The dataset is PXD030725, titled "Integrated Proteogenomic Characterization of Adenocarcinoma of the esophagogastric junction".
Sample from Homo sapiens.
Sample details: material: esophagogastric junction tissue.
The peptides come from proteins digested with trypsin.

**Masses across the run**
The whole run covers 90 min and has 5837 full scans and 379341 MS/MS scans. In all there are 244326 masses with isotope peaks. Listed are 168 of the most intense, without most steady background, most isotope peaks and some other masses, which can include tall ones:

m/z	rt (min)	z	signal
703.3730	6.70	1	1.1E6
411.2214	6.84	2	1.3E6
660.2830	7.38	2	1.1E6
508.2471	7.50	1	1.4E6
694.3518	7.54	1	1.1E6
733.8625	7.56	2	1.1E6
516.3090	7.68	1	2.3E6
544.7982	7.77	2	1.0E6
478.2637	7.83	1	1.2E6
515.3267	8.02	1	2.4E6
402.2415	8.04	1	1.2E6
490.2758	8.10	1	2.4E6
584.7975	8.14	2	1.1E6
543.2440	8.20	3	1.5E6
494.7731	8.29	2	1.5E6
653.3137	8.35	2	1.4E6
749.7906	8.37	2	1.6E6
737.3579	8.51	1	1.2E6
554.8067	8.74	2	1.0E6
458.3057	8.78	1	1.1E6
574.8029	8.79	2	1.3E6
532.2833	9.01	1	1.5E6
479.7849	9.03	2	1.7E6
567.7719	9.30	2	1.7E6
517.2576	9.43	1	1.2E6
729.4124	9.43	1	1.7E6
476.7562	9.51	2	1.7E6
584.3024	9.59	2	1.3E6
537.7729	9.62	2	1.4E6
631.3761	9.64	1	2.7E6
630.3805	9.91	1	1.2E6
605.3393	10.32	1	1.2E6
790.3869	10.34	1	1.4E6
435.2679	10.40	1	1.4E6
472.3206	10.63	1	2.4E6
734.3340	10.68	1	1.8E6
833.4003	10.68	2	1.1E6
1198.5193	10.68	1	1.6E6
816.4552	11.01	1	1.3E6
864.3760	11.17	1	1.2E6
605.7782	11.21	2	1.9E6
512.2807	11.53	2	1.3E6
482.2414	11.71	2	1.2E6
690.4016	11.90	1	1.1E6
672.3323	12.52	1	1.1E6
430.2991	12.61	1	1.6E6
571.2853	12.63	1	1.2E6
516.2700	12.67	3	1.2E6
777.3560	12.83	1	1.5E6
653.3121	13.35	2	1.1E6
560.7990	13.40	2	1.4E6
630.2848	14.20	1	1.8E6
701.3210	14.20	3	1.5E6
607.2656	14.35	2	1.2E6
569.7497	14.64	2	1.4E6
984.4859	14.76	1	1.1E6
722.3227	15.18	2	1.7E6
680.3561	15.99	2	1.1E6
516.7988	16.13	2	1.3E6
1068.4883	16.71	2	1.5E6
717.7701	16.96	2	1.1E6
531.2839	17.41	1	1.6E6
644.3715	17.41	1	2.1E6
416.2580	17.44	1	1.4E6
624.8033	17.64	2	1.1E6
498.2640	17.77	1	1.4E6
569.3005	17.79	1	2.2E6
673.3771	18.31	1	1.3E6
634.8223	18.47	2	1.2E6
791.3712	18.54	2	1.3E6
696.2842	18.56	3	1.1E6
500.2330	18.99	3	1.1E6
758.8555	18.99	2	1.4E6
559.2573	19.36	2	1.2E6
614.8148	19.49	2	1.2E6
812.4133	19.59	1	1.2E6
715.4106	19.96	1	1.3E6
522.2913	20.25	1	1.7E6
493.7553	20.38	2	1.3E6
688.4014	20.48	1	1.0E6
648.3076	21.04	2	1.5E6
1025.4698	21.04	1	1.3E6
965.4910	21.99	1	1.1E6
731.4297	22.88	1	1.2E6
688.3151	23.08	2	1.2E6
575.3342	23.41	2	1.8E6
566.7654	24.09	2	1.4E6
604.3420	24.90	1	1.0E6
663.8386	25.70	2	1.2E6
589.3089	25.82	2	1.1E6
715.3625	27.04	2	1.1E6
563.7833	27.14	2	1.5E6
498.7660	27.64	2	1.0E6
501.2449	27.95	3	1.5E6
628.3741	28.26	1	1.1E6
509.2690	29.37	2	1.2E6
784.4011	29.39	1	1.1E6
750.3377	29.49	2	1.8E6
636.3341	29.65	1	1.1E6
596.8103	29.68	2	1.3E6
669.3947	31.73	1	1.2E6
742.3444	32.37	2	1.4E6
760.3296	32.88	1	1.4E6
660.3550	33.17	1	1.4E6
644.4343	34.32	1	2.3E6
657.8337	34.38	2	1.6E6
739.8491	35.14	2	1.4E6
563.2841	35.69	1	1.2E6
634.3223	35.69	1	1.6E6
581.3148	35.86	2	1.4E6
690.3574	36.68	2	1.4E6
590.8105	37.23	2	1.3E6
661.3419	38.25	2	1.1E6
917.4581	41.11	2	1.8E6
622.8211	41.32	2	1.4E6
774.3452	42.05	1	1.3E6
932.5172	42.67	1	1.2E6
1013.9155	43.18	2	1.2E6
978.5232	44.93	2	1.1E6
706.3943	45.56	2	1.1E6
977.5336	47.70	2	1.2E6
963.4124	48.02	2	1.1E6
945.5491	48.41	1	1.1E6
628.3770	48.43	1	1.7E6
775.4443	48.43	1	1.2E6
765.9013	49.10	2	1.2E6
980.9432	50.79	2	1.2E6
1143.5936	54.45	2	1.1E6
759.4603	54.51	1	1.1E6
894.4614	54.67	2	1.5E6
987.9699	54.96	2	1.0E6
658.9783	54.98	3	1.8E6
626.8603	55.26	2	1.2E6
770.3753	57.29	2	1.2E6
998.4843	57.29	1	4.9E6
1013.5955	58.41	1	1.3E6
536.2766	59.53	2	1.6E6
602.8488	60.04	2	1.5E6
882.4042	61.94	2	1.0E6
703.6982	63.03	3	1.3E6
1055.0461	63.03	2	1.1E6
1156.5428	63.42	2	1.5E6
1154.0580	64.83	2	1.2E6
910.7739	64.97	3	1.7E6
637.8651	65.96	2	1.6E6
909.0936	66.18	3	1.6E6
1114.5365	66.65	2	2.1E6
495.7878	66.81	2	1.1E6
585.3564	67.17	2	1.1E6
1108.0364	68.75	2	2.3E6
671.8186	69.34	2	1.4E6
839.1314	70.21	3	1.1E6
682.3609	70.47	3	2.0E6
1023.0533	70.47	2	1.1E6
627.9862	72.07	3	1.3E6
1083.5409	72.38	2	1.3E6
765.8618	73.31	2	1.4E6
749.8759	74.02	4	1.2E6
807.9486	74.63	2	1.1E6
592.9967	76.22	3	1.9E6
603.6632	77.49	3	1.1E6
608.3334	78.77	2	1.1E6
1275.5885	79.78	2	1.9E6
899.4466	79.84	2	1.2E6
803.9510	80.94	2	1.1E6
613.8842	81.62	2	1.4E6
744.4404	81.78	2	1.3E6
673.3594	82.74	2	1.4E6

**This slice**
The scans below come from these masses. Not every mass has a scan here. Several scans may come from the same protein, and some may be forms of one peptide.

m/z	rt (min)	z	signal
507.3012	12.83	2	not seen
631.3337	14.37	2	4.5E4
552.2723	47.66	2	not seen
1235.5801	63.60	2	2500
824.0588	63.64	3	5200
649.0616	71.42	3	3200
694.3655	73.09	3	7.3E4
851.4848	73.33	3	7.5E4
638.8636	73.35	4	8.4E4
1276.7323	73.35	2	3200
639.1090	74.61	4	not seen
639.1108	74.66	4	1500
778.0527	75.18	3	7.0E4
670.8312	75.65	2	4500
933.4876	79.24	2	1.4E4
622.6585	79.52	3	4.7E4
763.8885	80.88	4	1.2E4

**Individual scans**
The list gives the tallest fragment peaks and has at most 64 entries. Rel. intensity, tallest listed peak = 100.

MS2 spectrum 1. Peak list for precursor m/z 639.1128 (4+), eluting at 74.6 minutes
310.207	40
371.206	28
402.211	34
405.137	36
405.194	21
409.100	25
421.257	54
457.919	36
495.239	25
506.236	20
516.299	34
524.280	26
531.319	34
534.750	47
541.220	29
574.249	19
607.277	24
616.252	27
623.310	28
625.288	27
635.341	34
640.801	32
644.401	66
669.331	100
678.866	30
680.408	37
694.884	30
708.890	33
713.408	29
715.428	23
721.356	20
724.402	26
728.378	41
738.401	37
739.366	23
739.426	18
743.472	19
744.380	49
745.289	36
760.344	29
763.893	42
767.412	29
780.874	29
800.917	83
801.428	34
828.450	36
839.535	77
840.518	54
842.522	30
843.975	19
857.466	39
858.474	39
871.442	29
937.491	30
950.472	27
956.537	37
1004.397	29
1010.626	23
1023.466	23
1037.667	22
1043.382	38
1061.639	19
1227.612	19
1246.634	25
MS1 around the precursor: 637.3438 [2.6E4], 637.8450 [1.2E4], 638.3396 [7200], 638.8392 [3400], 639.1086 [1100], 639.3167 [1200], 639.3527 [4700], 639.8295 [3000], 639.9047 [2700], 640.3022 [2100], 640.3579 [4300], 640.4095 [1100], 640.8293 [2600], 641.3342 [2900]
Best match: NELHNLLDKPQLQGIPVLVLGN(deam)K
How sure: 80%
Alternative assignments: something unlisted (prob. 20%)
From: ADP-ribosylation factor-like protein 8A (ARL8A, Q96BM9) (or a close relative), if the peptide is right
Assigned peaks:
310.207	40	unassigned
371.206	28	unassigned
402.211	34	unassigned
405.137	36	unassigned
405.194	21	unassigned
409.100	25	unassigned
421.257	54	unassigned
457.919	36	unassigned
495.239	25	unassigned
506.236	20	unassigned
516.299	34	unassigned
524.280	26	unassigned
531.319	34	y5
534.750	47	unassigned
541.220	29	unassigned
574.249	19	unassigned
607.277	24	unassigned
616.252	27	unassigned
623.310	28	unassigned
625.288	27	unassigned
635.341	34	unassigned
640.801	32	unassigned
644.401	66	y6
669.331	100	unassigned
678.866	30	unassigned
680.408	37	unassigned
694.884	30	unassigned
708.890	33	unassigned
713.408	29	unassigned
715.428	23	unassigned
721.356	20	b6
724.402	26	unassigned
728.378	41	unassigned
738.401	37	unassigned
739.366	23	unassigned
739.426	18	unassigned
743.472	19	y7
744.380	49	unassigned
745.289	36	unassigned
760.344	29	unassigned
763.893	42	b13-NH3(2+)
767.412	29	unassigned
780.874	29	unassigned
800.917	83	b14(2+)
801.428	34	unassigned
828.450	36	unassigned
839.535	77	unassigned
840.518	54	y8
842.522	30	unassigned
843.975	19	unassigned
857.466	39	b15(2+)
858.474	39	unassigned
871.442	29	unassigned
937.491	30	unassigned
950.472	27	unassigned
956.537	37	unassigned
1004.397	29	unassigned
1010.626	23	y10
1023.466	23	unassigned
1037.667	22	unassigned
1043.382	38	unassigned
1061.639	19	unassigned
1227.612	19	unassigned
1246.634	25	unassigned

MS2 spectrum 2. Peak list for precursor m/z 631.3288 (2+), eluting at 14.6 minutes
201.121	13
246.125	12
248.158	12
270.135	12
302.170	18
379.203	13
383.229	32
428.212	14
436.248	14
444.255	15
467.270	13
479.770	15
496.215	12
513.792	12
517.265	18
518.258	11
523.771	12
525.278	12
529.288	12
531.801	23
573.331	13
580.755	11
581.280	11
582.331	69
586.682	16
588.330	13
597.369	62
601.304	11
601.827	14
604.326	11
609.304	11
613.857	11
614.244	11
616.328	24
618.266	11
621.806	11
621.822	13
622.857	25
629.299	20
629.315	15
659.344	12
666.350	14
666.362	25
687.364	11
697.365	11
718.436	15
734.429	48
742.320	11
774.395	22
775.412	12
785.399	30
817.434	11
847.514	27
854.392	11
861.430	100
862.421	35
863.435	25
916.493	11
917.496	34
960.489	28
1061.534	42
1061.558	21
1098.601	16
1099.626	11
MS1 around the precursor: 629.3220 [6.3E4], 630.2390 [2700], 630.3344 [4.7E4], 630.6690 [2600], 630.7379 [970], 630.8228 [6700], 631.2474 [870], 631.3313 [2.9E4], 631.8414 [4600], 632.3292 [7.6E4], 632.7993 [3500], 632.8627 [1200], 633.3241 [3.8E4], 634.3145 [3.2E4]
Best match: TSIVSSLDFHR
How sure: 90%
From: Ankyrin repeat and sterile alpha motif domain-containing protein 1B (ANKS1B, Q7Z6G8)
Assigned peaks:
201.121	13	unassigned
246.125	12	unassigned
248.158	12	unassigned
270.135	12	unassigned
302.170	18	b3
379.203	13	unassigned
383.229	32	b4-H2O
428.212	14	unassigned
436.248	14	unassigned
444.255	15	unassigned
467.270	13	unassigned
479.770	15	unassigned
496.215	12	unassigned
513.792	12	unassigned
517.265	18	unassigned
518.258	11	unassigned
523.771	12	unassigned
525.278	12	unassigned
529.288	12	unassigned
531.801	23	unassigned
573.331	13	unassigned
580.755	11	unassigned
581.280	11	unassigned
582.331	69	unassigned
586.682	16	unassigned
588.330	13	unassigned
597.369	62	unassigned
601.304	11	unassigned
601.827	14	unassigned
604.326	11	unassigned
609.304	11	unassigned
613.857	11	unassigned
614.244	11	unassigned
616.328	24	unassigned
618.266	11	unassigned
621.806	11	unassigned
621.822	13	unassigned
622.857	25	unassigned
629.299	20	unassigned
629.315	15	unassigned
659.344	12	unassigned
666.350	14	unassigned
666.362	25	unassigned
687.364	11	y5
697.365	11	unassigned
718.436	15	unassigned
734.429	48	unassigned
742.320	11	unassigned
774.395	22	y6
775.412	12	unassigned
785.399	30	b8-H2O
817.434	11	unassigned
847.514	27	unassigned
854.392	11	unassigned
861.430	100	y7
862.421	35	unassigned
863.435	25	unassigned
916.493	11	unassigned
917.496	34	unassigned
960.489	28	y8
1061.534	42	unassigned
1061.558	21	unassigned
1098.601	16	unassigned
1099.626	11	unassigned

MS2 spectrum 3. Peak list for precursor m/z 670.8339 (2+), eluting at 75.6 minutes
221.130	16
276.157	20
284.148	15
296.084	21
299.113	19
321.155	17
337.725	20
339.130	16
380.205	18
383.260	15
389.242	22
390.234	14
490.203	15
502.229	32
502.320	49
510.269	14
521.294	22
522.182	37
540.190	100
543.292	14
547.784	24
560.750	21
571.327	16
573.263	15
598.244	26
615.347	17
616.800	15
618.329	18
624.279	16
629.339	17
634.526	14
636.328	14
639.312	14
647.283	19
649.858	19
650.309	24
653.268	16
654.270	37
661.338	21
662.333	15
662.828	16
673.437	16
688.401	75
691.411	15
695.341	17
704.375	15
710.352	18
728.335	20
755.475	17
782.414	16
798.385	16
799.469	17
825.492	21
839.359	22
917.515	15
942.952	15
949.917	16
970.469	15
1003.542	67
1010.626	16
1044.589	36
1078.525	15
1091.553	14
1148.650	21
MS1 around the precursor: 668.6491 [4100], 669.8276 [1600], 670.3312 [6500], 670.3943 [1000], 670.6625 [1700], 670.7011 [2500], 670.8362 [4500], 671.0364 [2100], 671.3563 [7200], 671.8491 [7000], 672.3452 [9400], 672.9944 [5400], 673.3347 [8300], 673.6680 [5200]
Best match: (pyro)-QPESDLWLIEK
How sure: 99%
From: UPF0462 protein C4orf33 (C4orf33, Q8N1A6)
Assigned peaks:
221.130	16	unassigned
276.157	20	y2
284.148	15	unassigned
296.084	21	unassigned
299.113	19	unassigned
321.155	17	unassigned
337.725	20	unassigned
339.130	16	unassigned
380.205	18	unassigned
383.260	15	unassigned
389.242	22	y3
390.234	14	unassigned
490.203	15	unassigned
502.229	32	int SDLW
502.320	49	y4
510.269	14	unassigned
521.294	22	unassigned
522.182	37	b5-H2O
540.190	100	b5
543.292	14	unassigned
547.784	24	unassigned
560.750	21	unassigned
571.327	16	unassigned
573.263	15	unassigned
598.244	26	unassigned
615.347	17	unassigned
616.800	15	unassigned
618.329	18	unassigned
624.279	16	unassigned
629.339	17	unassigned
634.526	14	unassigned
636.328	14	unassigned
639.312	14	unassigned
647.283	19	unassigned
649.858	19	unassigned
650.309	24	unassigned
653.268	16	b6
654.270	37	unassigned
661.338	21	unassigned
662.333	15	p-NH3(2+)
662.828	16	p-NH3(2+) M+1
673.437	16	unassigned
688.401	75	y5
691.411	15	unassigned
695.341	17	unassigned
704.375	15	unassigned
710.352	18	unassigned
728.335	20	unassigned
755.475	17	unassigned
782.414	16	unassigned
798.385	16	unassigned
799.469	17	unassigned
825.492	21	unassigned
839.359	22	b7
917.515	15	unassigned
942.952	15	unassigned
949.917	16	unassigned
970.469	15	unassigned
1003.542	67	y8
1010.626	16	unassigned
1044.589	36	unassigned
1078.525	15	unassigned
1091.553	14	unassigned
1148.650	21	unassigned

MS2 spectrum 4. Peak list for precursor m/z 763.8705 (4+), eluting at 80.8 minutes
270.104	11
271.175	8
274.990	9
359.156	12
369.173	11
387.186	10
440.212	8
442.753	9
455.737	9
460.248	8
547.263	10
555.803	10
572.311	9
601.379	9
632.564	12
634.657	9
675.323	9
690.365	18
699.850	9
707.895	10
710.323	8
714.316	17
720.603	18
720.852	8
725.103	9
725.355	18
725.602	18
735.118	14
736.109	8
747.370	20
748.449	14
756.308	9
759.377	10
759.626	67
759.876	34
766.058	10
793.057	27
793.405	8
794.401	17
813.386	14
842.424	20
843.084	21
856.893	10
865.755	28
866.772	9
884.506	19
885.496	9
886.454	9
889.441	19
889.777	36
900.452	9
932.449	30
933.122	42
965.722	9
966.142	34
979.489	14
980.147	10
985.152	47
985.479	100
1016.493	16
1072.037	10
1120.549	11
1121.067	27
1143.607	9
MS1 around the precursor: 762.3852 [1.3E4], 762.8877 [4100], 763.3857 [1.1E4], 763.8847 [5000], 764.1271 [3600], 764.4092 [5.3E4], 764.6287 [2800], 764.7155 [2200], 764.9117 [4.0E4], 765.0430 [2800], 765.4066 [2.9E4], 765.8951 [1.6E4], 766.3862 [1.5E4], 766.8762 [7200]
Best match: VGTEAAFHPIEEYMVHVEEHFQLLAR
How sure: 90%
From: Alpha-(1,6)-fucosyltransferase (FUT8, Q9BYC5)
Assigned peaks:
270.104	11	unassigned
271.175	8	unassigned
274.990	9	unassigned
359.156	12	int GTEA
369.173	11	b4-H2O
387.186	10	b4
440.212	8	b5-H2O
442.753	9	y7(2+)
455.737	9	unassigned
460.248	8	y11(3+)
547.263	10	unassigned
555.803	10	unassigned
572.311	9	unassigned
601.379	9	unassigned
632.564	12	unassigned
634.657	9	unassigned
675.323	9	unassigned
690.365	18	unassigned
699.850	9	unassigned
707.895	10	unassigned
710.323	8	unassigned
714.316	17	unassigned
720.603	18	unassigned
720.852	8	unassigned
725.103	9	unassigned
725.355	18	unassigned
725.602	18	unassigned
735.118	14	unassigned
736.109	8	unassigned
747.370	20	y18(3+)
748.449	14	unassigned
756.308	9	unassigned
759.377	10	p-H2O(4+)
759.626	67	p-NH3(4+)
759.876	34	p-NH3(4+) M+1
766.058	10	unassigned
793.057	27	y19(3+)
793.405	8	unassigned
794.401	17	unassigned
813.386	14	b8
842.424	20	unassigned
843.084	21	unassigned
856.893	10	unassigned
865.755	28	y21(3+)
866.772	9	unassigned
884.506	19	y7
885.496	9	unassigned
886.454	9	y14(2+)
889.441	19	y22(3+)
889.777	36	y22(3+) M+1
900.452	9	unassigned
932.449	30	y23(3+)
933.122	42	unassigned
965.722	9	unassigned
966.142	34	y24(3+)
979.489	14	unassigned
980.147	10	unassigned
985.152	47	y25(3+)
985.479	100	y25(3+) M+1
1016.493	16	unassigned
1072.037	10	y17(2+)
1120.549	11	y18(2+)
1121.067	27	unassigned
1143.607	9	unassigned

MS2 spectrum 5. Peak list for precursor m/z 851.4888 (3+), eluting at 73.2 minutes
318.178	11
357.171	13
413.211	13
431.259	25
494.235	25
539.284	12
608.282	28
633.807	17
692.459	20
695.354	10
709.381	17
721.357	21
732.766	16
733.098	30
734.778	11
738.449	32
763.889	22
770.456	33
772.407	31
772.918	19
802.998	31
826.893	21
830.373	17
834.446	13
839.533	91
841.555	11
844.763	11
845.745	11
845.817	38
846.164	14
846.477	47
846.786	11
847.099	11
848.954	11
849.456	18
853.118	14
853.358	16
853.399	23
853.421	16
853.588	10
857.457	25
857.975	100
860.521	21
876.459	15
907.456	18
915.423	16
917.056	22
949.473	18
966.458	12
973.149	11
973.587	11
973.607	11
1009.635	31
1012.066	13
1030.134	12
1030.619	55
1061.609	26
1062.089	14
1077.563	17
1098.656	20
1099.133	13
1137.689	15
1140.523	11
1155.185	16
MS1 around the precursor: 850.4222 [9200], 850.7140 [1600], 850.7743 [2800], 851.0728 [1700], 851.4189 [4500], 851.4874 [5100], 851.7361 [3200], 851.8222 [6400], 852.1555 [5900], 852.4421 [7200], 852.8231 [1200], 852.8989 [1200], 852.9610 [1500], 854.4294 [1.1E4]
Best match: NELHNLLDKPQLQGIPVLVLGNK
How sure: 99%
From: ADP-ribosylation factor-like protein 8A (ARL8A, Q96BM9) (or a close relative)
Assigned peaks:
318.178	11	y3
357.171	13	b3
413.211	13	unassigned
431.259	25	y4
494.235	25	b4
539.284	12	b9(2+)
608.282	28	b5
633.807	17	unassigned
692.459	20	unassigned
695.354	10	unassigned
709.381	17	unassigned
721.357	21	b6
732.766	16	y20(3+)
733.098	30	y20(3+) M+1
734.778	11	unassigned
738.449	32	y14(2+)
763.889	22	b13-NH3(2+)
770.456	33	y21(3+)
772.407	31	b13(2+)
772.918	19	unassigned
802.998	31	unassigned
826.893	21	unassigned
830.373	17	unassigned
834.446	13	b7
839.533	91	y8
841.555	11	unassigned
844.763	11	unassigned
845.745	11	unassigned
845.817	38	p-NH3(3+)
846.164	14	unassigned
846.477	47	unassigned
846.786	11	unassigned
847.099	11	unassigned
848.954	11	b15-NH3(2+)
849.456	18	b15-NH3(2+) M+1
853.118	14	unassigned
853.358	16	unassigned
853.399	23	unassigned
853.421	16	unassigned
853.588	10	unassigned
857.457	25	b15(2+)
857.975	100	unassigned
860.521	21	unassigned
876.459	15	unassigned
907.456	18	unassigned
915.423	16	unassigned
917.056	22	unassigned
949.473	18	b8
966.458	12	unassigned
973.149	11	unassigned
973.587	11	unassigned
973.607	11	unassigned
1009.635	31	y10
1012.066	13	b18(2+)
1030.134	12	y19(2+)
1030.619	55	unassigned
1061.609	26	b19(2+)
1062.089	14	unassigned
1077.563	17	b9
1098.656	20	y20(2+)
1099.133	13	unassigned
1137.689	15	y11
1140.523	11	unassigned
1155.185	16	y21(2+)

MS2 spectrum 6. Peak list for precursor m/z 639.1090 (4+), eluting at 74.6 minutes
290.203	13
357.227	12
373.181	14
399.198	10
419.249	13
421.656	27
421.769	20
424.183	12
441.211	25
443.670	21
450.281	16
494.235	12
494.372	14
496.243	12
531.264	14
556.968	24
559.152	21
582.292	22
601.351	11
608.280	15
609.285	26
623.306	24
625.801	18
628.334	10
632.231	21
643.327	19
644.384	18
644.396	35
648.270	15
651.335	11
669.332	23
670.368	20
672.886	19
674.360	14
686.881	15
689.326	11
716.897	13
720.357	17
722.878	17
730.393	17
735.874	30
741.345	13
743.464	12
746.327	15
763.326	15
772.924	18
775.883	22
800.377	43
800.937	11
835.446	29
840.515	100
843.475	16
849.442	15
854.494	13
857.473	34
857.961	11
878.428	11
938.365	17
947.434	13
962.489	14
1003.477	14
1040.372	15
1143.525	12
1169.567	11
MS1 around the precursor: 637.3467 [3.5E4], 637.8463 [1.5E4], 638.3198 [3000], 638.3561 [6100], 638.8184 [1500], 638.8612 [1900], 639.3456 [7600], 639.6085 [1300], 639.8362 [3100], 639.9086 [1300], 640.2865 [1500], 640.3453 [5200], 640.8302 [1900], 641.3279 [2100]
Compared with scan 5, this peptide measures about 0.96 Da heavier. Recurring here: that scan's b4, b5 and b15(2+). Moved by the same mass: scan 5's y8 to 840.515.
Best match: NELHNLLDKPQLQGIPVLVLGN(deam)K
How sure: 60%
Alternative assignments: something unlisted (prob. 40%)
From: ADP-ribosylation factor-like protein 8A (ARL8A, Q96BM9) (or a close relative), if the peptide is right
Assigned peaks:
290.203	13	unassigned
357.227	12	unassigned
373.181	14	unassigned
399.198	10	unassigned
419.249	13	unassigned
421.656	27	unassigned
421.769	20	unassigned
424.183	12	unassigned
441.211	25	unassigned
443.670	21	unassigned
450.281	16	unassigned
494.235	12	b4
494.372	14	unassigned
496.243	12	unassigned
531.264	14	unassigned
556.968	24	unassigned
559.152	21	unassigned
582.292	22	unassigned
601.351	11	unassigned
608.280	15	b5
609.285	26	unassigned
623.306	24	unassigned
625.801	18	unassigned
628.334	10	unassigned
632.231	21	unassigned
643.327	19	b11-NH3(2+)
644.384	18	unassigned
644.396	35	y6
648.270	15	unassigned
651.335	11	unassigned
669.332	23	unassigned
670.368	20	unassigned
672.886	19	unassigned
674.360	14	unassigned
686.881	15	unassigned
689.326	11	unassigned
716.897	13	unassigned
720.357	17	unassigned
722.878	17	unassigned
730.393	17	unassigned
735.874	30	unassigned
741.345	13	unassigned
743.464	12	y7
746.327	15	unassigned
763.326	15	unassigned
772.924	18	unassigned
775.883	22	unassigned
800.377	43	unassigned
800.937	11	b14(2+)
835.446	29	unassigned
840.515	100	y8
843.475	16	unassigned
849.442	15	unassigned
854.494	13	unassigned
857.473	34	b15(2+)
857.961	11	unassigned
878.428	11	unassigned
938.365	17	unassigned
947.434	13	unassigned
962.489	14	unassigned
1003.477	14	unassigned
1040.372	15	unassigned
1143.525	12	unassigned
1169.567	11	unassigned

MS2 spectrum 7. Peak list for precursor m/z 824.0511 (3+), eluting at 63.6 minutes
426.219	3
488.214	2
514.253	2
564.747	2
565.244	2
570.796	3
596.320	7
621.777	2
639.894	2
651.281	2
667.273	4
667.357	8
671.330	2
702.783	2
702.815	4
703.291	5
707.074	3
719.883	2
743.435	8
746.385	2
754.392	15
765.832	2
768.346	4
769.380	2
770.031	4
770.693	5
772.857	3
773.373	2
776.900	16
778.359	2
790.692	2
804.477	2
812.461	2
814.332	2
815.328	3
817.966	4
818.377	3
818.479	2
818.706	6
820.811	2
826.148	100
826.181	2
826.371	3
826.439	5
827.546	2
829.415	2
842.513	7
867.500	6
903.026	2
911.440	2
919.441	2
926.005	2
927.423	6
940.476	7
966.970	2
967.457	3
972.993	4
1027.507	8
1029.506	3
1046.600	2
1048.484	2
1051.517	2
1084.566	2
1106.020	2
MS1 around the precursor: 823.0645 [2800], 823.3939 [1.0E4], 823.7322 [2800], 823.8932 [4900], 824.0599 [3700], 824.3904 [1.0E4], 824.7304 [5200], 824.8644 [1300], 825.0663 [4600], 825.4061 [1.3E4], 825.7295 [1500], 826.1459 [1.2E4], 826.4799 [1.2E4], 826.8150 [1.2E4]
Best match: YPNYEFISDNSISWSAGLHNR
How sure: 99%
From: Alpha-(1,6)-fucosyltransferase (FUT8, Q9BYC5)
Assigned peaks:
426.219	3	y3
488.214	2	unassigned
514.253	2	y9(2+)
564.747	2	unassigned
565.244	2	unassigned
570.796	3	y10(2+)
596.320	7	y5
621.777	2	unassigned
639.894	2	unassigned
651.281	2	unassigned
667.273	4	b5
667.357	8	y6
671.330	2	y12(2+)
702.783	2	unassigned
702.815	4	unassigned
703.291	5	unassigned
707.074	3	unassigned
719.883	2	unassigned
743.435	8	unassigned
746.385	2	unassigned
754.392	15	y7
765.832	2	unassigned
768.346	4	unassigned
769.380	2	unassigned
770.031	4	unassigned
770.693	5	unassigned
772.857	3	unassigned
773.373	2	unassigned
776.900	16	unassigned
778.359	2	unassigned
790.692	2	unassigned
804.477	2	unassigned
812.461	2	unassigned
814.332	2	b6
815.328	3	unassigned
817.966	4	unassigned
818.377	3	p-NH3(3+)
818.479	2	unassigned
818.706	6	p-NH3(3+) M+1
820.811	2	unassigned
826.148	100	unassigned
826.181	2	unassigned
826.371	3	unassigned
826.439	5	unassigned
827.546	2	unassigned
829.415	2	unassigned
842.513	7	unassigned
867.500	6	unassigned
903.026	2	unassigned
911.440	2	unassigned
919.441	2	unassigned
926.005	2	unassigned
927.423	6	b7
940.476	7	y8
966.970	2	y17(2+)
967.457	3	unassigned
972.993	4	unassigned
1027.507	8	y9
1029.506	3	unassigned
1046.600	2	unassigned
1048.484	2	y18(2+)
1051.517	2	unassigned
1084.566	2	unassigned
1106.020	2	unassigned

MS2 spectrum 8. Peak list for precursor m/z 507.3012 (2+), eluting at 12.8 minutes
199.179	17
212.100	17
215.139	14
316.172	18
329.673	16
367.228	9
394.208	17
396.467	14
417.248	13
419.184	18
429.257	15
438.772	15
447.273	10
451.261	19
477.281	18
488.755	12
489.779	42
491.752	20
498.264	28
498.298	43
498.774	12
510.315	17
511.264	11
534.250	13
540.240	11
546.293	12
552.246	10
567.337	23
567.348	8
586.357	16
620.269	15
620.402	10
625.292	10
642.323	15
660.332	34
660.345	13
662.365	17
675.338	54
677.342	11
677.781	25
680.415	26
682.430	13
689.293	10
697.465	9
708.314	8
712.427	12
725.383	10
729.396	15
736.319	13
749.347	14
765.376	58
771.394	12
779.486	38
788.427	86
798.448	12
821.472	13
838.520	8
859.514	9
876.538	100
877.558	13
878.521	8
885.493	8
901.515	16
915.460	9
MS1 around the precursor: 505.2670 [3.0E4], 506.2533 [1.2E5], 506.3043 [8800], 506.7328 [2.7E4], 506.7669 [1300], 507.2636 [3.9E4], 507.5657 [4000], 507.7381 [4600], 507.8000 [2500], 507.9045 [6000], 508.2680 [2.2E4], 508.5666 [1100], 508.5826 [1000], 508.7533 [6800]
Best match: HPVIGVHVR
How sure: 99%
From: Alpha-(1,6)-fucosyltransferase (FUT8, Q9BYC5)
Assigned peaks:
199.179	17	unassigned
212.100	17	unassigned
215.139	14	unassigned
316.172	18	b3-H2O
329.673	16	unassigned
367.228	9	unassigned
394.208	17	unassigned
396.467	14	unassigned
417.248	13	unassigned
419.184	18	unassigned
429.257	15	b4-H2O
438.772	15	y8(2+)
447.273	10	b4
451.261	19	unassigned
477.281	18	unassigned
488.755	12	unassigned
489.779	42	unassigned
491.752	20	unassigned
498.264	28	unassigned
498.298	43	p-H2O(2+)
498.774	12	unassigned
510.315	17	y4
511.264	11	unassigned
534.250	13	unassigned
540.240	11	unassigned
546.293	12	unassigned
552.246	10	unassigned
567.337	23	y5
567.348	8	unassigned
586.357	16	unassigned
620.269	15	unassigned
620.402	10	unassigned
625.292	10	unassigned
642.323	15	unassigned
660.332	34	unassigned
660.345	13	unassigned
662.365	17	unassigned
675.338	54	unassigned
677.342	11	unassigned
677.781	25	unassigned
680.415	26	y6
682.430	13	unassigned
689.293	10	unassigned
697.465	9	unassigned
708.314	8	unassigned
712.427	12	unassigned
725.383	10	unassigned
729.396	15	unassigned
736.319	13	unassigned
749.347	14	unassigned
765.376	58	unassigned
771.394	12	unassigned
779.486	38	y7
788.427	86	unassigned
798.448	12	unassigned
821.472	13	b8-H2O
838.520	8	unassigned
859.514	9	y8-NH3
876.538	100	y8
877.558	13	unassigned
878.521	8	unassigned
885.493	8	unassigned
901.515	16	unassigned
915.460	9	unassigned

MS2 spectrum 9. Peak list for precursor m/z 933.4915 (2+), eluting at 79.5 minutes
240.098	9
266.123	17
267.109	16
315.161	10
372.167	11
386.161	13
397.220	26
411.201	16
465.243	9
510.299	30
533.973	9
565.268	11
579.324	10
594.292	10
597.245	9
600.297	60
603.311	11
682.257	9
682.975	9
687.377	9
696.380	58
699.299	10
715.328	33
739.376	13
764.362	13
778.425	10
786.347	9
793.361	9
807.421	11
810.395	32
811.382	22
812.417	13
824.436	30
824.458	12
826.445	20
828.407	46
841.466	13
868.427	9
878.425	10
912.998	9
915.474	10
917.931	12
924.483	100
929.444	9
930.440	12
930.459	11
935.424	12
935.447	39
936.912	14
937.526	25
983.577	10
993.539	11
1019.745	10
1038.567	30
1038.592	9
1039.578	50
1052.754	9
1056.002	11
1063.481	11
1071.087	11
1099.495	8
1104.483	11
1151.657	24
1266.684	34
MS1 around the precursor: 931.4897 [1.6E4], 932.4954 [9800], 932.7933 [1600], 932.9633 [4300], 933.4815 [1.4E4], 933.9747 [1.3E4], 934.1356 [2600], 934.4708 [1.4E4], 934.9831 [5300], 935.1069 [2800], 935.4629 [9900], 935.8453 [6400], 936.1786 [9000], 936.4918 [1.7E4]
Best match: EKDNIDITLQWLIQH
How sure: 99%
From: ADP-ribosylation factor-like protein 8A (ARL8A, Q96BM9) (or a close relative)
Assigned peaks:
240.098	9	unassigned
266.123	17	y2-H2O
267.109	16	y2-NH3
315.161	10	unassigned
372.167	11	unassigned
386.161	13	unassigned
397.220	26	y3
411.201	16	unassigned
465.243	9	unassigned
510.299	30	y4
533.973	9	unassigned
565.268	11	unassigned
579.324	10	unassigned
594.292	10	unassigned
597.245	9	unassigned
600.297	60	b5
603.311	11	unassigned
682.257	9	unassigned
682.975	9	unassigned
687.377	9	unassigned
696.380	58	y5
699.299	10	unassigned
715.328	33	b6
739.376	13	unassigned
764.362	13	unassigned
778.425	10	unassigned
786.347	9	unassigned
793.361	9	unassigned
807.421	11	y6-NH3
810.395	32	b7-H2O
811.382	22	b7-NH3
812.417	13	unassigned
824.436	30	y6
824.458	12	unassigned
826.445	20	unassigned
828.407	46	b7
841.466	13	unassigned
868.427	9	unassigned
878.425	10	unassigned
912.998	9	unassigned
915.474	10	unassigned
917.931	12	unassigned
924.483	100	p-H2O(2+)
929.444	9	b8
930.440	12	unassigned
930.459	11	unassigned
935.424	12	unassigned
935.447	39	unassigned
936.912	14	unassigned
937.526	25	y7
983.577	10	unassigned
993.539	11	unassigned
1019.745	10	unassigned
1038.567	30	y8
1038.592	9	unassigned
1039.578	50	unassigned
1052.754	9	unassigned
1056.002	11	unassigned
1063.481	11	unassigned
1071.087	11	unassigned
1099.495	8	unassigned
1104.483	11	unassigned
1151.657	24	y9
1266.684	34	y10

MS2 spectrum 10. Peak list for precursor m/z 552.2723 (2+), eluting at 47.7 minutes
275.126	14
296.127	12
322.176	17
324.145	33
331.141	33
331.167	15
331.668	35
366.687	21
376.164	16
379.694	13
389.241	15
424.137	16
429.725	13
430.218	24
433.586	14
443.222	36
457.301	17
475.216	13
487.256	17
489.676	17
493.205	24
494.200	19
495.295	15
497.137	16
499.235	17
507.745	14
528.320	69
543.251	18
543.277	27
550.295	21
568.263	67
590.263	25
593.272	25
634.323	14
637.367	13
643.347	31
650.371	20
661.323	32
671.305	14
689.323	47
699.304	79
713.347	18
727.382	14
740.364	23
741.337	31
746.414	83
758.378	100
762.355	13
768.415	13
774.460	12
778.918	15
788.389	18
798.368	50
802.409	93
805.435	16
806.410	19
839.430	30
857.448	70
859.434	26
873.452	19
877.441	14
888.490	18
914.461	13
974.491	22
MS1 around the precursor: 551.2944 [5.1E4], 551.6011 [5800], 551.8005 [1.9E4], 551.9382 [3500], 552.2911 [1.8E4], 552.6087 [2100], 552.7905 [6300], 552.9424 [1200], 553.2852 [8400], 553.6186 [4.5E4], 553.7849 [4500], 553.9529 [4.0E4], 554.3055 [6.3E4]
Best match: no peptide assigned

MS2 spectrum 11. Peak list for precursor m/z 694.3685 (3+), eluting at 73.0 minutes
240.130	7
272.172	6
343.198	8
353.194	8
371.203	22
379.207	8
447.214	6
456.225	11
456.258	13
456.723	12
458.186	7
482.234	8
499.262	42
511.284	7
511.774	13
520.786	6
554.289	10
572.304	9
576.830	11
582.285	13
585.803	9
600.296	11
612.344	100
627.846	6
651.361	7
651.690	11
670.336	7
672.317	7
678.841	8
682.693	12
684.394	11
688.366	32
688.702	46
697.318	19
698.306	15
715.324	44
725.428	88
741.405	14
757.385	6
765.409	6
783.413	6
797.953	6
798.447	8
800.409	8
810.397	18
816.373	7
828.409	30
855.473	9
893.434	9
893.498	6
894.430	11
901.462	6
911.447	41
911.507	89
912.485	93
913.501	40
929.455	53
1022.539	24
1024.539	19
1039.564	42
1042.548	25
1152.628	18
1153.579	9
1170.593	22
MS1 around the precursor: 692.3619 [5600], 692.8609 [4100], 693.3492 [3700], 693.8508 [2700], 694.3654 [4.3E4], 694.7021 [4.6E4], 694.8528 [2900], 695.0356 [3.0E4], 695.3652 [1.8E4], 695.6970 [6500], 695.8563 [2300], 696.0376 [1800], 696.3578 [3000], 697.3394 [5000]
Relative to scan 9, the neutral mass is about 215.12 Da heavier. The peaks in common include scan 9's b5, b6, b7 and b8. Moved by the same mass: scan 9's y3 to 612.344 (y5 here), y4 to 725.428 (y6 here), y5 to 911.507 (y7 here), y6 to 1039.564 (y8 here).
Best match: EKDNIDITLQWLIQHSK
How sure: 99%
From: ADP-ribosylation factor-like protein 8A (ARL8A, Q96BM9) (or a close relative)
Assigned peaks:
240.130	7	b2-H2O
272.172	6	unassigned
343.198	8	int TLQ
353.194	8	y3-H2O
371.203	22	y3
379.207	8	int IQH
447.214	6	unassigned
456.225	11	b8-H2O(2+)
456.258	13	y7(2+)
456.723	12	b8-H2O(2+) M+1
458.186	7	int DNID
482.234	8	y4-NH3
499.262	42	y4
511.284	7	y8-H2O(2+)
511.774	13	y8-NH3(2+)
520.786	6	unassigned
554.289	10	unassigned
572.304	9	a5
576.830	11	y9(2+)
582.285	13	b5-H2O
585.803	9	b10(2+)
600.296	11	b5
612.344	100	y5
627.846	6	unassigned
651.361	7	y16(3+)
651.690	11	y16(3+) M+1
670.336	7	unassigned
672.317	7	unassigned
678.841	8	b11(2+)
682.693	12	unassigned
684.394	11	unassigned
688.366	32	p-H2O(3+)
688.702	46	p-NH3(3+)
697.318	19	b6-H2O
698.306	15	unassigned
715.324	44	b6
725.428	88	y6
741.405	14	y12(2+)
757.385	6	unassigned
765.409	6	unassigned
783.413	6	b13-NH3(2+)
797.953	6	y13(2+)
798.447	8	unassigned
800.409	8	a7
810.397	18	b7-H2O
816.373	7	unassigned
828.409	30	b7
855.473	9	unassigned
893.434	9	unassigned
893.498	6	y7-H2O
894.430	11	unassigned
901.462	6	a8
911.447	41	b8-H2O
911.507	89	y7
912.485	93	y15(2+)
913.501	40	unassigned
929.455	53	b8
1022.539	24	y8-NH3
1024.539	19	b9-H2O
1039.564	42	y8
1042.548	25	b9
1152.628	18	unassigned
1153.579	9	b10-NH3
1170.593	22	b10

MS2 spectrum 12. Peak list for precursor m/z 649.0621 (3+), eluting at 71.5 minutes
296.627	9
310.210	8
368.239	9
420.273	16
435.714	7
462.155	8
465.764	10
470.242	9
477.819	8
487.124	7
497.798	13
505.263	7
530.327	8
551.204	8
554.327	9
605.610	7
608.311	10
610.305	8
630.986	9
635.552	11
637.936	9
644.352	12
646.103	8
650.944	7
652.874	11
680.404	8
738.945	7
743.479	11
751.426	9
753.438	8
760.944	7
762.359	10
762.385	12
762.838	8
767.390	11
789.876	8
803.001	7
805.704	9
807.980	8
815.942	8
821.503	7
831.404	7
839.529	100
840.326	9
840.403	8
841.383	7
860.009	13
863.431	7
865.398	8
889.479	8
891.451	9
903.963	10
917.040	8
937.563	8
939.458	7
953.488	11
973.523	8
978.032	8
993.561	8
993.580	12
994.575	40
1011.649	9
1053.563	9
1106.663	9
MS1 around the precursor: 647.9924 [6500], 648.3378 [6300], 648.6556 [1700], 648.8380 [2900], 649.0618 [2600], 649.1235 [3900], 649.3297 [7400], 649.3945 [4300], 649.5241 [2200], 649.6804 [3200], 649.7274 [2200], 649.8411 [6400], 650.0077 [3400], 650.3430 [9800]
Best match: LLDKPQLQGIPVLVLGNK
How sure: 45%
Alternative assignments: something unlisted (prob. 55%)
From: ADP-ribosylation factor-like protein 8A (ARL8A, Q96BM9) (or a close relative), if the peptide is right
Assigned peaks:
296.627	9	unassigned
310.210	8	unassigned
368.239	9	unassigned
420.273	16	y8(2+)
435.714	7	unassigned
462.155	8	unassigned
465.764	10	unassigned
470.242	9	unassigned
477.819	8	unassigned
487.124	7	unassigned
497.798	13	unassigned
505.263	7	unassigned
530.327	8	y5
551.204	8	unassigned
554.327	9	unassigned
605.610	7	unassigned
608.311	10	unassigned
610.305	8	unassigned
630.986	9	unassigned
635.552	11	unassigned
637.936	9	unassigned
644.352	12	unassigned
646.103	8	unassigned
650.944	7	unassigned
652.874	11	unassigned
680.404	8	unassigned
738.945	7	unassigned
743.479	11	unassigned
751.426	9	unassigned
753.438	8	unassigned
760.944	7	unassigned
762.359	10	unassigned
762.385	12	unassigned
762.838	8	unassigned
767.390	11	unassigned
789.876	8	unassigned
803.001	7	unassigned
805.704	9	unassigned
807.980	8	unassigned
815.942	8	unassigned
821.503	7	unassigned
831.404	7	unassigned
839.529	100	y8
840.326	9	unassigned
840.403	8	unassigned
841.383	7	unassigned
860.009	13	y16(2+)
863.431	7	unassigned
865.398	8	unassigned
889.479	8	unassigned
891.451	9	unassigned
903.963	10	unassigned
917.040	8	unassigned
937.563	8	unassigned
939.458	7	unassigned
953.488	11	unassigned
973.523	8	unassigned
978.032	8	unassigned
993.561	8	unassigned
993.580	12	b9
994.575	40	unassigned
1011.649	9	unassigned
1053.563	9	unassigned
1106.663	9	b10

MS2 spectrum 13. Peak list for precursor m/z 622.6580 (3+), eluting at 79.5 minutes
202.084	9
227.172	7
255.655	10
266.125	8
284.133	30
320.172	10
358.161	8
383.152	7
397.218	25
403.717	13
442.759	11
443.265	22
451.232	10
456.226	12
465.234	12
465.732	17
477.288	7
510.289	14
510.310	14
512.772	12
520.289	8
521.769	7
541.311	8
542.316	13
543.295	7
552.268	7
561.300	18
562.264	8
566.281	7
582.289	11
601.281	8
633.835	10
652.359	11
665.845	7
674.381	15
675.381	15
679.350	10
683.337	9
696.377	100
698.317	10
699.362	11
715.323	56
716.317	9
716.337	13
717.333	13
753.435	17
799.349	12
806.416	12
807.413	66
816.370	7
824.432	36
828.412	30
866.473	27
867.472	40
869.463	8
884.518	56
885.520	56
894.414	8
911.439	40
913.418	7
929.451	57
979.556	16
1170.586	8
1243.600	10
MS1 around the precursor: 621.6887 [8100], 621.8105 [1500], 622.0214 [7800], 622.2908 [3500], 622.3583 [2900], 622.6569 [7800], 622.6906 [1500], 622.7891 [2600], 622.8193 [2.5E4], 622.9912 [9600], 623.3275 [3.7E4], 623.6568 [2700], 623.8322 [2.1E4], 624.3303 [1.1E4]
Same neutral mass as scan 9, at another charge and at about the same time. Shared peaks include scan 9's b6, b7, b8, y3, y4, y5 and y6.
Best match: EKDNIDITLQWLIQH
How sure: 99%
From: ADP-ribosylation factor-like protein 8A (ARL8A, Q96BM9) (or a close relative)
Assigned peaks:
202.084	9	unassigned
227.172	7	int LI
255.655	10	y4(2+)
266.125	8	y2-H2O
284.133	30	y2
320.172	10	unassigned
358.161	8	b6(2+)
383.152	7	unassigned
397.218	25	y3
403.717	13	unassigned
442.759	11	unassigned
443.265	22	unassigned
451.232	10	unassigned
456.226	12	b8-H2O(2+)
465.234	12	b8(2+)
465.732	17	unassigned
477.288	7	unassigned
510.289	14	unassigned
510.310	14	y4
512.772	12	b9-H2O(2+)
520.289	8	unassigned
521.769	7	b9(2+)
541.311	8	int LQWL
542.316	13	unassigned
543.295	7	unassigned
552.268	7	unassigned
561.300	18	unassigned
562.264	8	unassigned
566.281	7	unassigned
582.289	11	b5-H2O
601.281	8	unassigned
633.835	10	y10(2+)
652.359	11	unassigned
665.845	7	unassigned
674.381	15	unassigned
675.381	15	unassigned
679.350	10	y5-NH3
683.337	9	unassigned
696.377	100	y5
698.317	10	unassigned
699.362	11	unassigned
715.323	56	b6
716.317	9	unassigned
716.337	13	unassigned
717.333	13	unassigned
753.435	17	unassigned
799.349	12	unassigned
806.416	12	unassigned
807.413	66	y6-NH3
816.370	7	unassigned
824.432	36	y6
828.412	30	b7
866.473	27	unassigned
867.472	40	unassigned
869.463	8	unassigned
884.518	56	unassigned
885.520	56	unassigned
894.414	8	unassigned
911.439	40	b8-H2O
913.418	7	unassigned
929.451	57	b8
979.556	16	unassigned
1170.586	8	b10
1243.600	10	unassigned

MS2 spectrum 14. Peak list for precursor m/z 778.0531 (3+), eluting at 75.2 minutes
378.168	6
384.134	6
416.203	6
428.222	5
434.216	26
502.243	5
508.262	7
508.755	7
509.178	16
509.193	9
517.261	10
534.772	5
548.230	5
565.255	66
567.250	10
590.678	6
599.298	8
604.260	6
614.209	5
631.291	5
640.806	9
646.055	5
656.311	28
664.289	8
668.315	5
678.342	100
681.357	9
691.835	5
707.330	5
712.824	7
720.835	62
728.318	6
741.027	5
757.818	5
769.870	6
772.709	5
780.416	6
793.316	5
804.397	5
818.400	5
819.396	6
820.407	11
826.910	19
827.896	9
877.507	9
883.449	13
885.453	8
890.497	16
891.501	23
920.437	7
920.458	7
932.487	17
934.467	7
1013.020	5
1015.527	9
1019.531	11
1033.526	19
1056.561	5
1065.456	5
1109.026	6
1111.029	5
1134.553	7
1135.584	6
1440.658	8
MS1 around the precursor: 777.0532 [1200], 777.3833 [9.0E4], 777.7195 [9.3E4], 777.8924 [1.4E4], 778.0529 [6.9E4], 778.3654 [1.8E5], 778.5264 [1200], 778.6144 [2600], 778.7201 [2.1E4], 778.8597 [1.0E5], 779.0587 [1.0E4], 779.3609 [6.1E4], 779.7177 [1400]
Best match: KAKPPEEC(cam)KENELPYGWEK
How sure: 90%
From: Membrane-associated guanylate kinase, WW and PDZ domain-containing protein 2 (MAGI2, Q86UL8)
Assigned peaks:
378.168	6	unassigned
384.134	6	unassigned
416.203	6	unassigned
428.222	5	unassigned
434.216	26	unassigned
502.243	5	y8-H2O(2+)
508.262	7	unassigned
508.755	7	unassigned
509.178	16	unassigned
509.193	9	unassigned
517.261	10	unassigned
534.772	5	b9(2+)
548.230	5	unassigned
565.255	66	unassigned
567.250	10	unassigned
590.678	6	unassigned
599.298	8	b10(2+)
604.260	6	unassigned
614.209	5	unassigned
631.291	5	unassigned
640.806	9	unassigned
646.055	5	unassigned
656.311	28	b11(2+)
664.289	8	unassigned
668.315	5	unassigned
678.342	100	unassigned
681.357	9	unassigned
691.835	5	unassigned
707.330	5	unassigned
712.824	7	unassigned
720.835	62	b12(2+)
728.318	6	unassigned
741.027	5	unassigned
757.818	5	unassigned
769.870	6	unassigned
772.709	5	unassigned
780.416	6	b7
793.316	5	unassigned
804.397	5	unassigned
818.400	5	unassigned
819.396	6	unassigned
820.407	11	unassigned
826.910	19	unassigned
827.896	9	unassigned
877.507	9	unassigned
883.449	13	unassigned
885.453	8	unassigned
890.497	16	unassigned
891.501	23	unassigned
920.437	7	unassigned
920.458	7	unassigned
932.487	17	unassigned
934.467	7	unassigned
1013.020	5	unassigned
1015.527	9	unassigned
1019.531	11	unassigned
1033.526	19	unassigned
1056.561	5	unassigned
1065.456	5	unassigned
1109.026	6	unassigned
1111.029	5	unassigned
1134.553	7	unassigned
1135.584	6	unassigned
1440.658	8	b12
Looks chimeric with: IPIHNEDITYDELVLMMQR/3 at m/z 777.38, with 434.216 -> y3; 565.255 -> y4; 1019.531 -> y8; 1134.553 -> y9

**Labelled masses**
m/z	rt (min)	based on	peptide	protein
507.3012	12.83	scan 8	HPVIGVHVR	FUT8
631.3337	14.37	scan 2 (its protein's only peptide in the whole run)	TSIVSSLDFHR	ANKS1B (rests on one peptide)
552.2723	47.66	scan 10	no label	-
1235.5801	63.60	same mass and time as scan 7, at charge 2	YPNYEFISDNSISWSAGLHNR	FUT8
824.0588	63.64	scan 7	YPNYEFISDNSISWSAGLHNR	FUT8
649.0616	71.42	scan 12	LLDKPQLQGIPVLVLGNK (only a guess)	ARL8A (or a close relative), if the peptide is right
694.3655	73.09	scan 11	EKDNIDITLQWLIQHSK	ARL8A (or a close relative)
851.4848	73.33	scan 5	NELHNLLDKPQLQGIPVLVLGNK	ARL8A (or a close relative)
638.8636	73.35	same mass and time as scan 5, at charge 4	NELHNLLDKPQLQGIPVLVLGNK	ARL8A (or a close relative)
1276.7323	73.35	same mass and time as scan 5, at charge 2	NELHNLLDKPQLQGIPVLVLGNK	ARL8A (or a close relative)
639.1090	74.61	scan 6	NELHNLLDKPQLQGIPVLVLGN(deam)K (uncertain)	ARL8A (or a close relative), if the peptide is right
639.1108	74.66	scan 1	NELHNLLDKPQLQGIPVLVLGN(deam)K (uncertain)	ARL8A (or a close relative), if the peptide is right
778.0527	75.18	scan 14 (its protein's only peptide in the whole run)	KAKPPEEC(cam)KENELPYGWEK	MAGI2 (rests on one peptide)
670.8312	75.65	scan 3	(pyro)-QPESDLWLIEK	C4orf33
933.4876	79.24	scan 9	EKDNIDITLQWLIQH	ARL8A (or a close relative)
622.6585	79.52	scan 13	EKDNIDITLQWLIQH	ARL8A (or a close relative)
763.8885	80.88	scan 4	VGTEAAFHPIEEYMVHVEEHFQLLAR	FUT8

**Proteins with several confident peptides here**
- Scans 4, 7 and 8: 3 peptides of Alpha-(1,6)-fucosyltransferase (FUT8, Q9BYC5). These scans cover residues 357-365, 370-395 and 421-441 of its 575 residues.
- Scans 5, 9, 11 and 13: 3 peptides of ADP-ribosylation factor-like protein 8A (ARL8A, Q96BM9). These scans cover residues 109-131 and 166-182 of its 186 residues. Each could also come from a close relative. Scans 1, 6 and 12 may belong here too.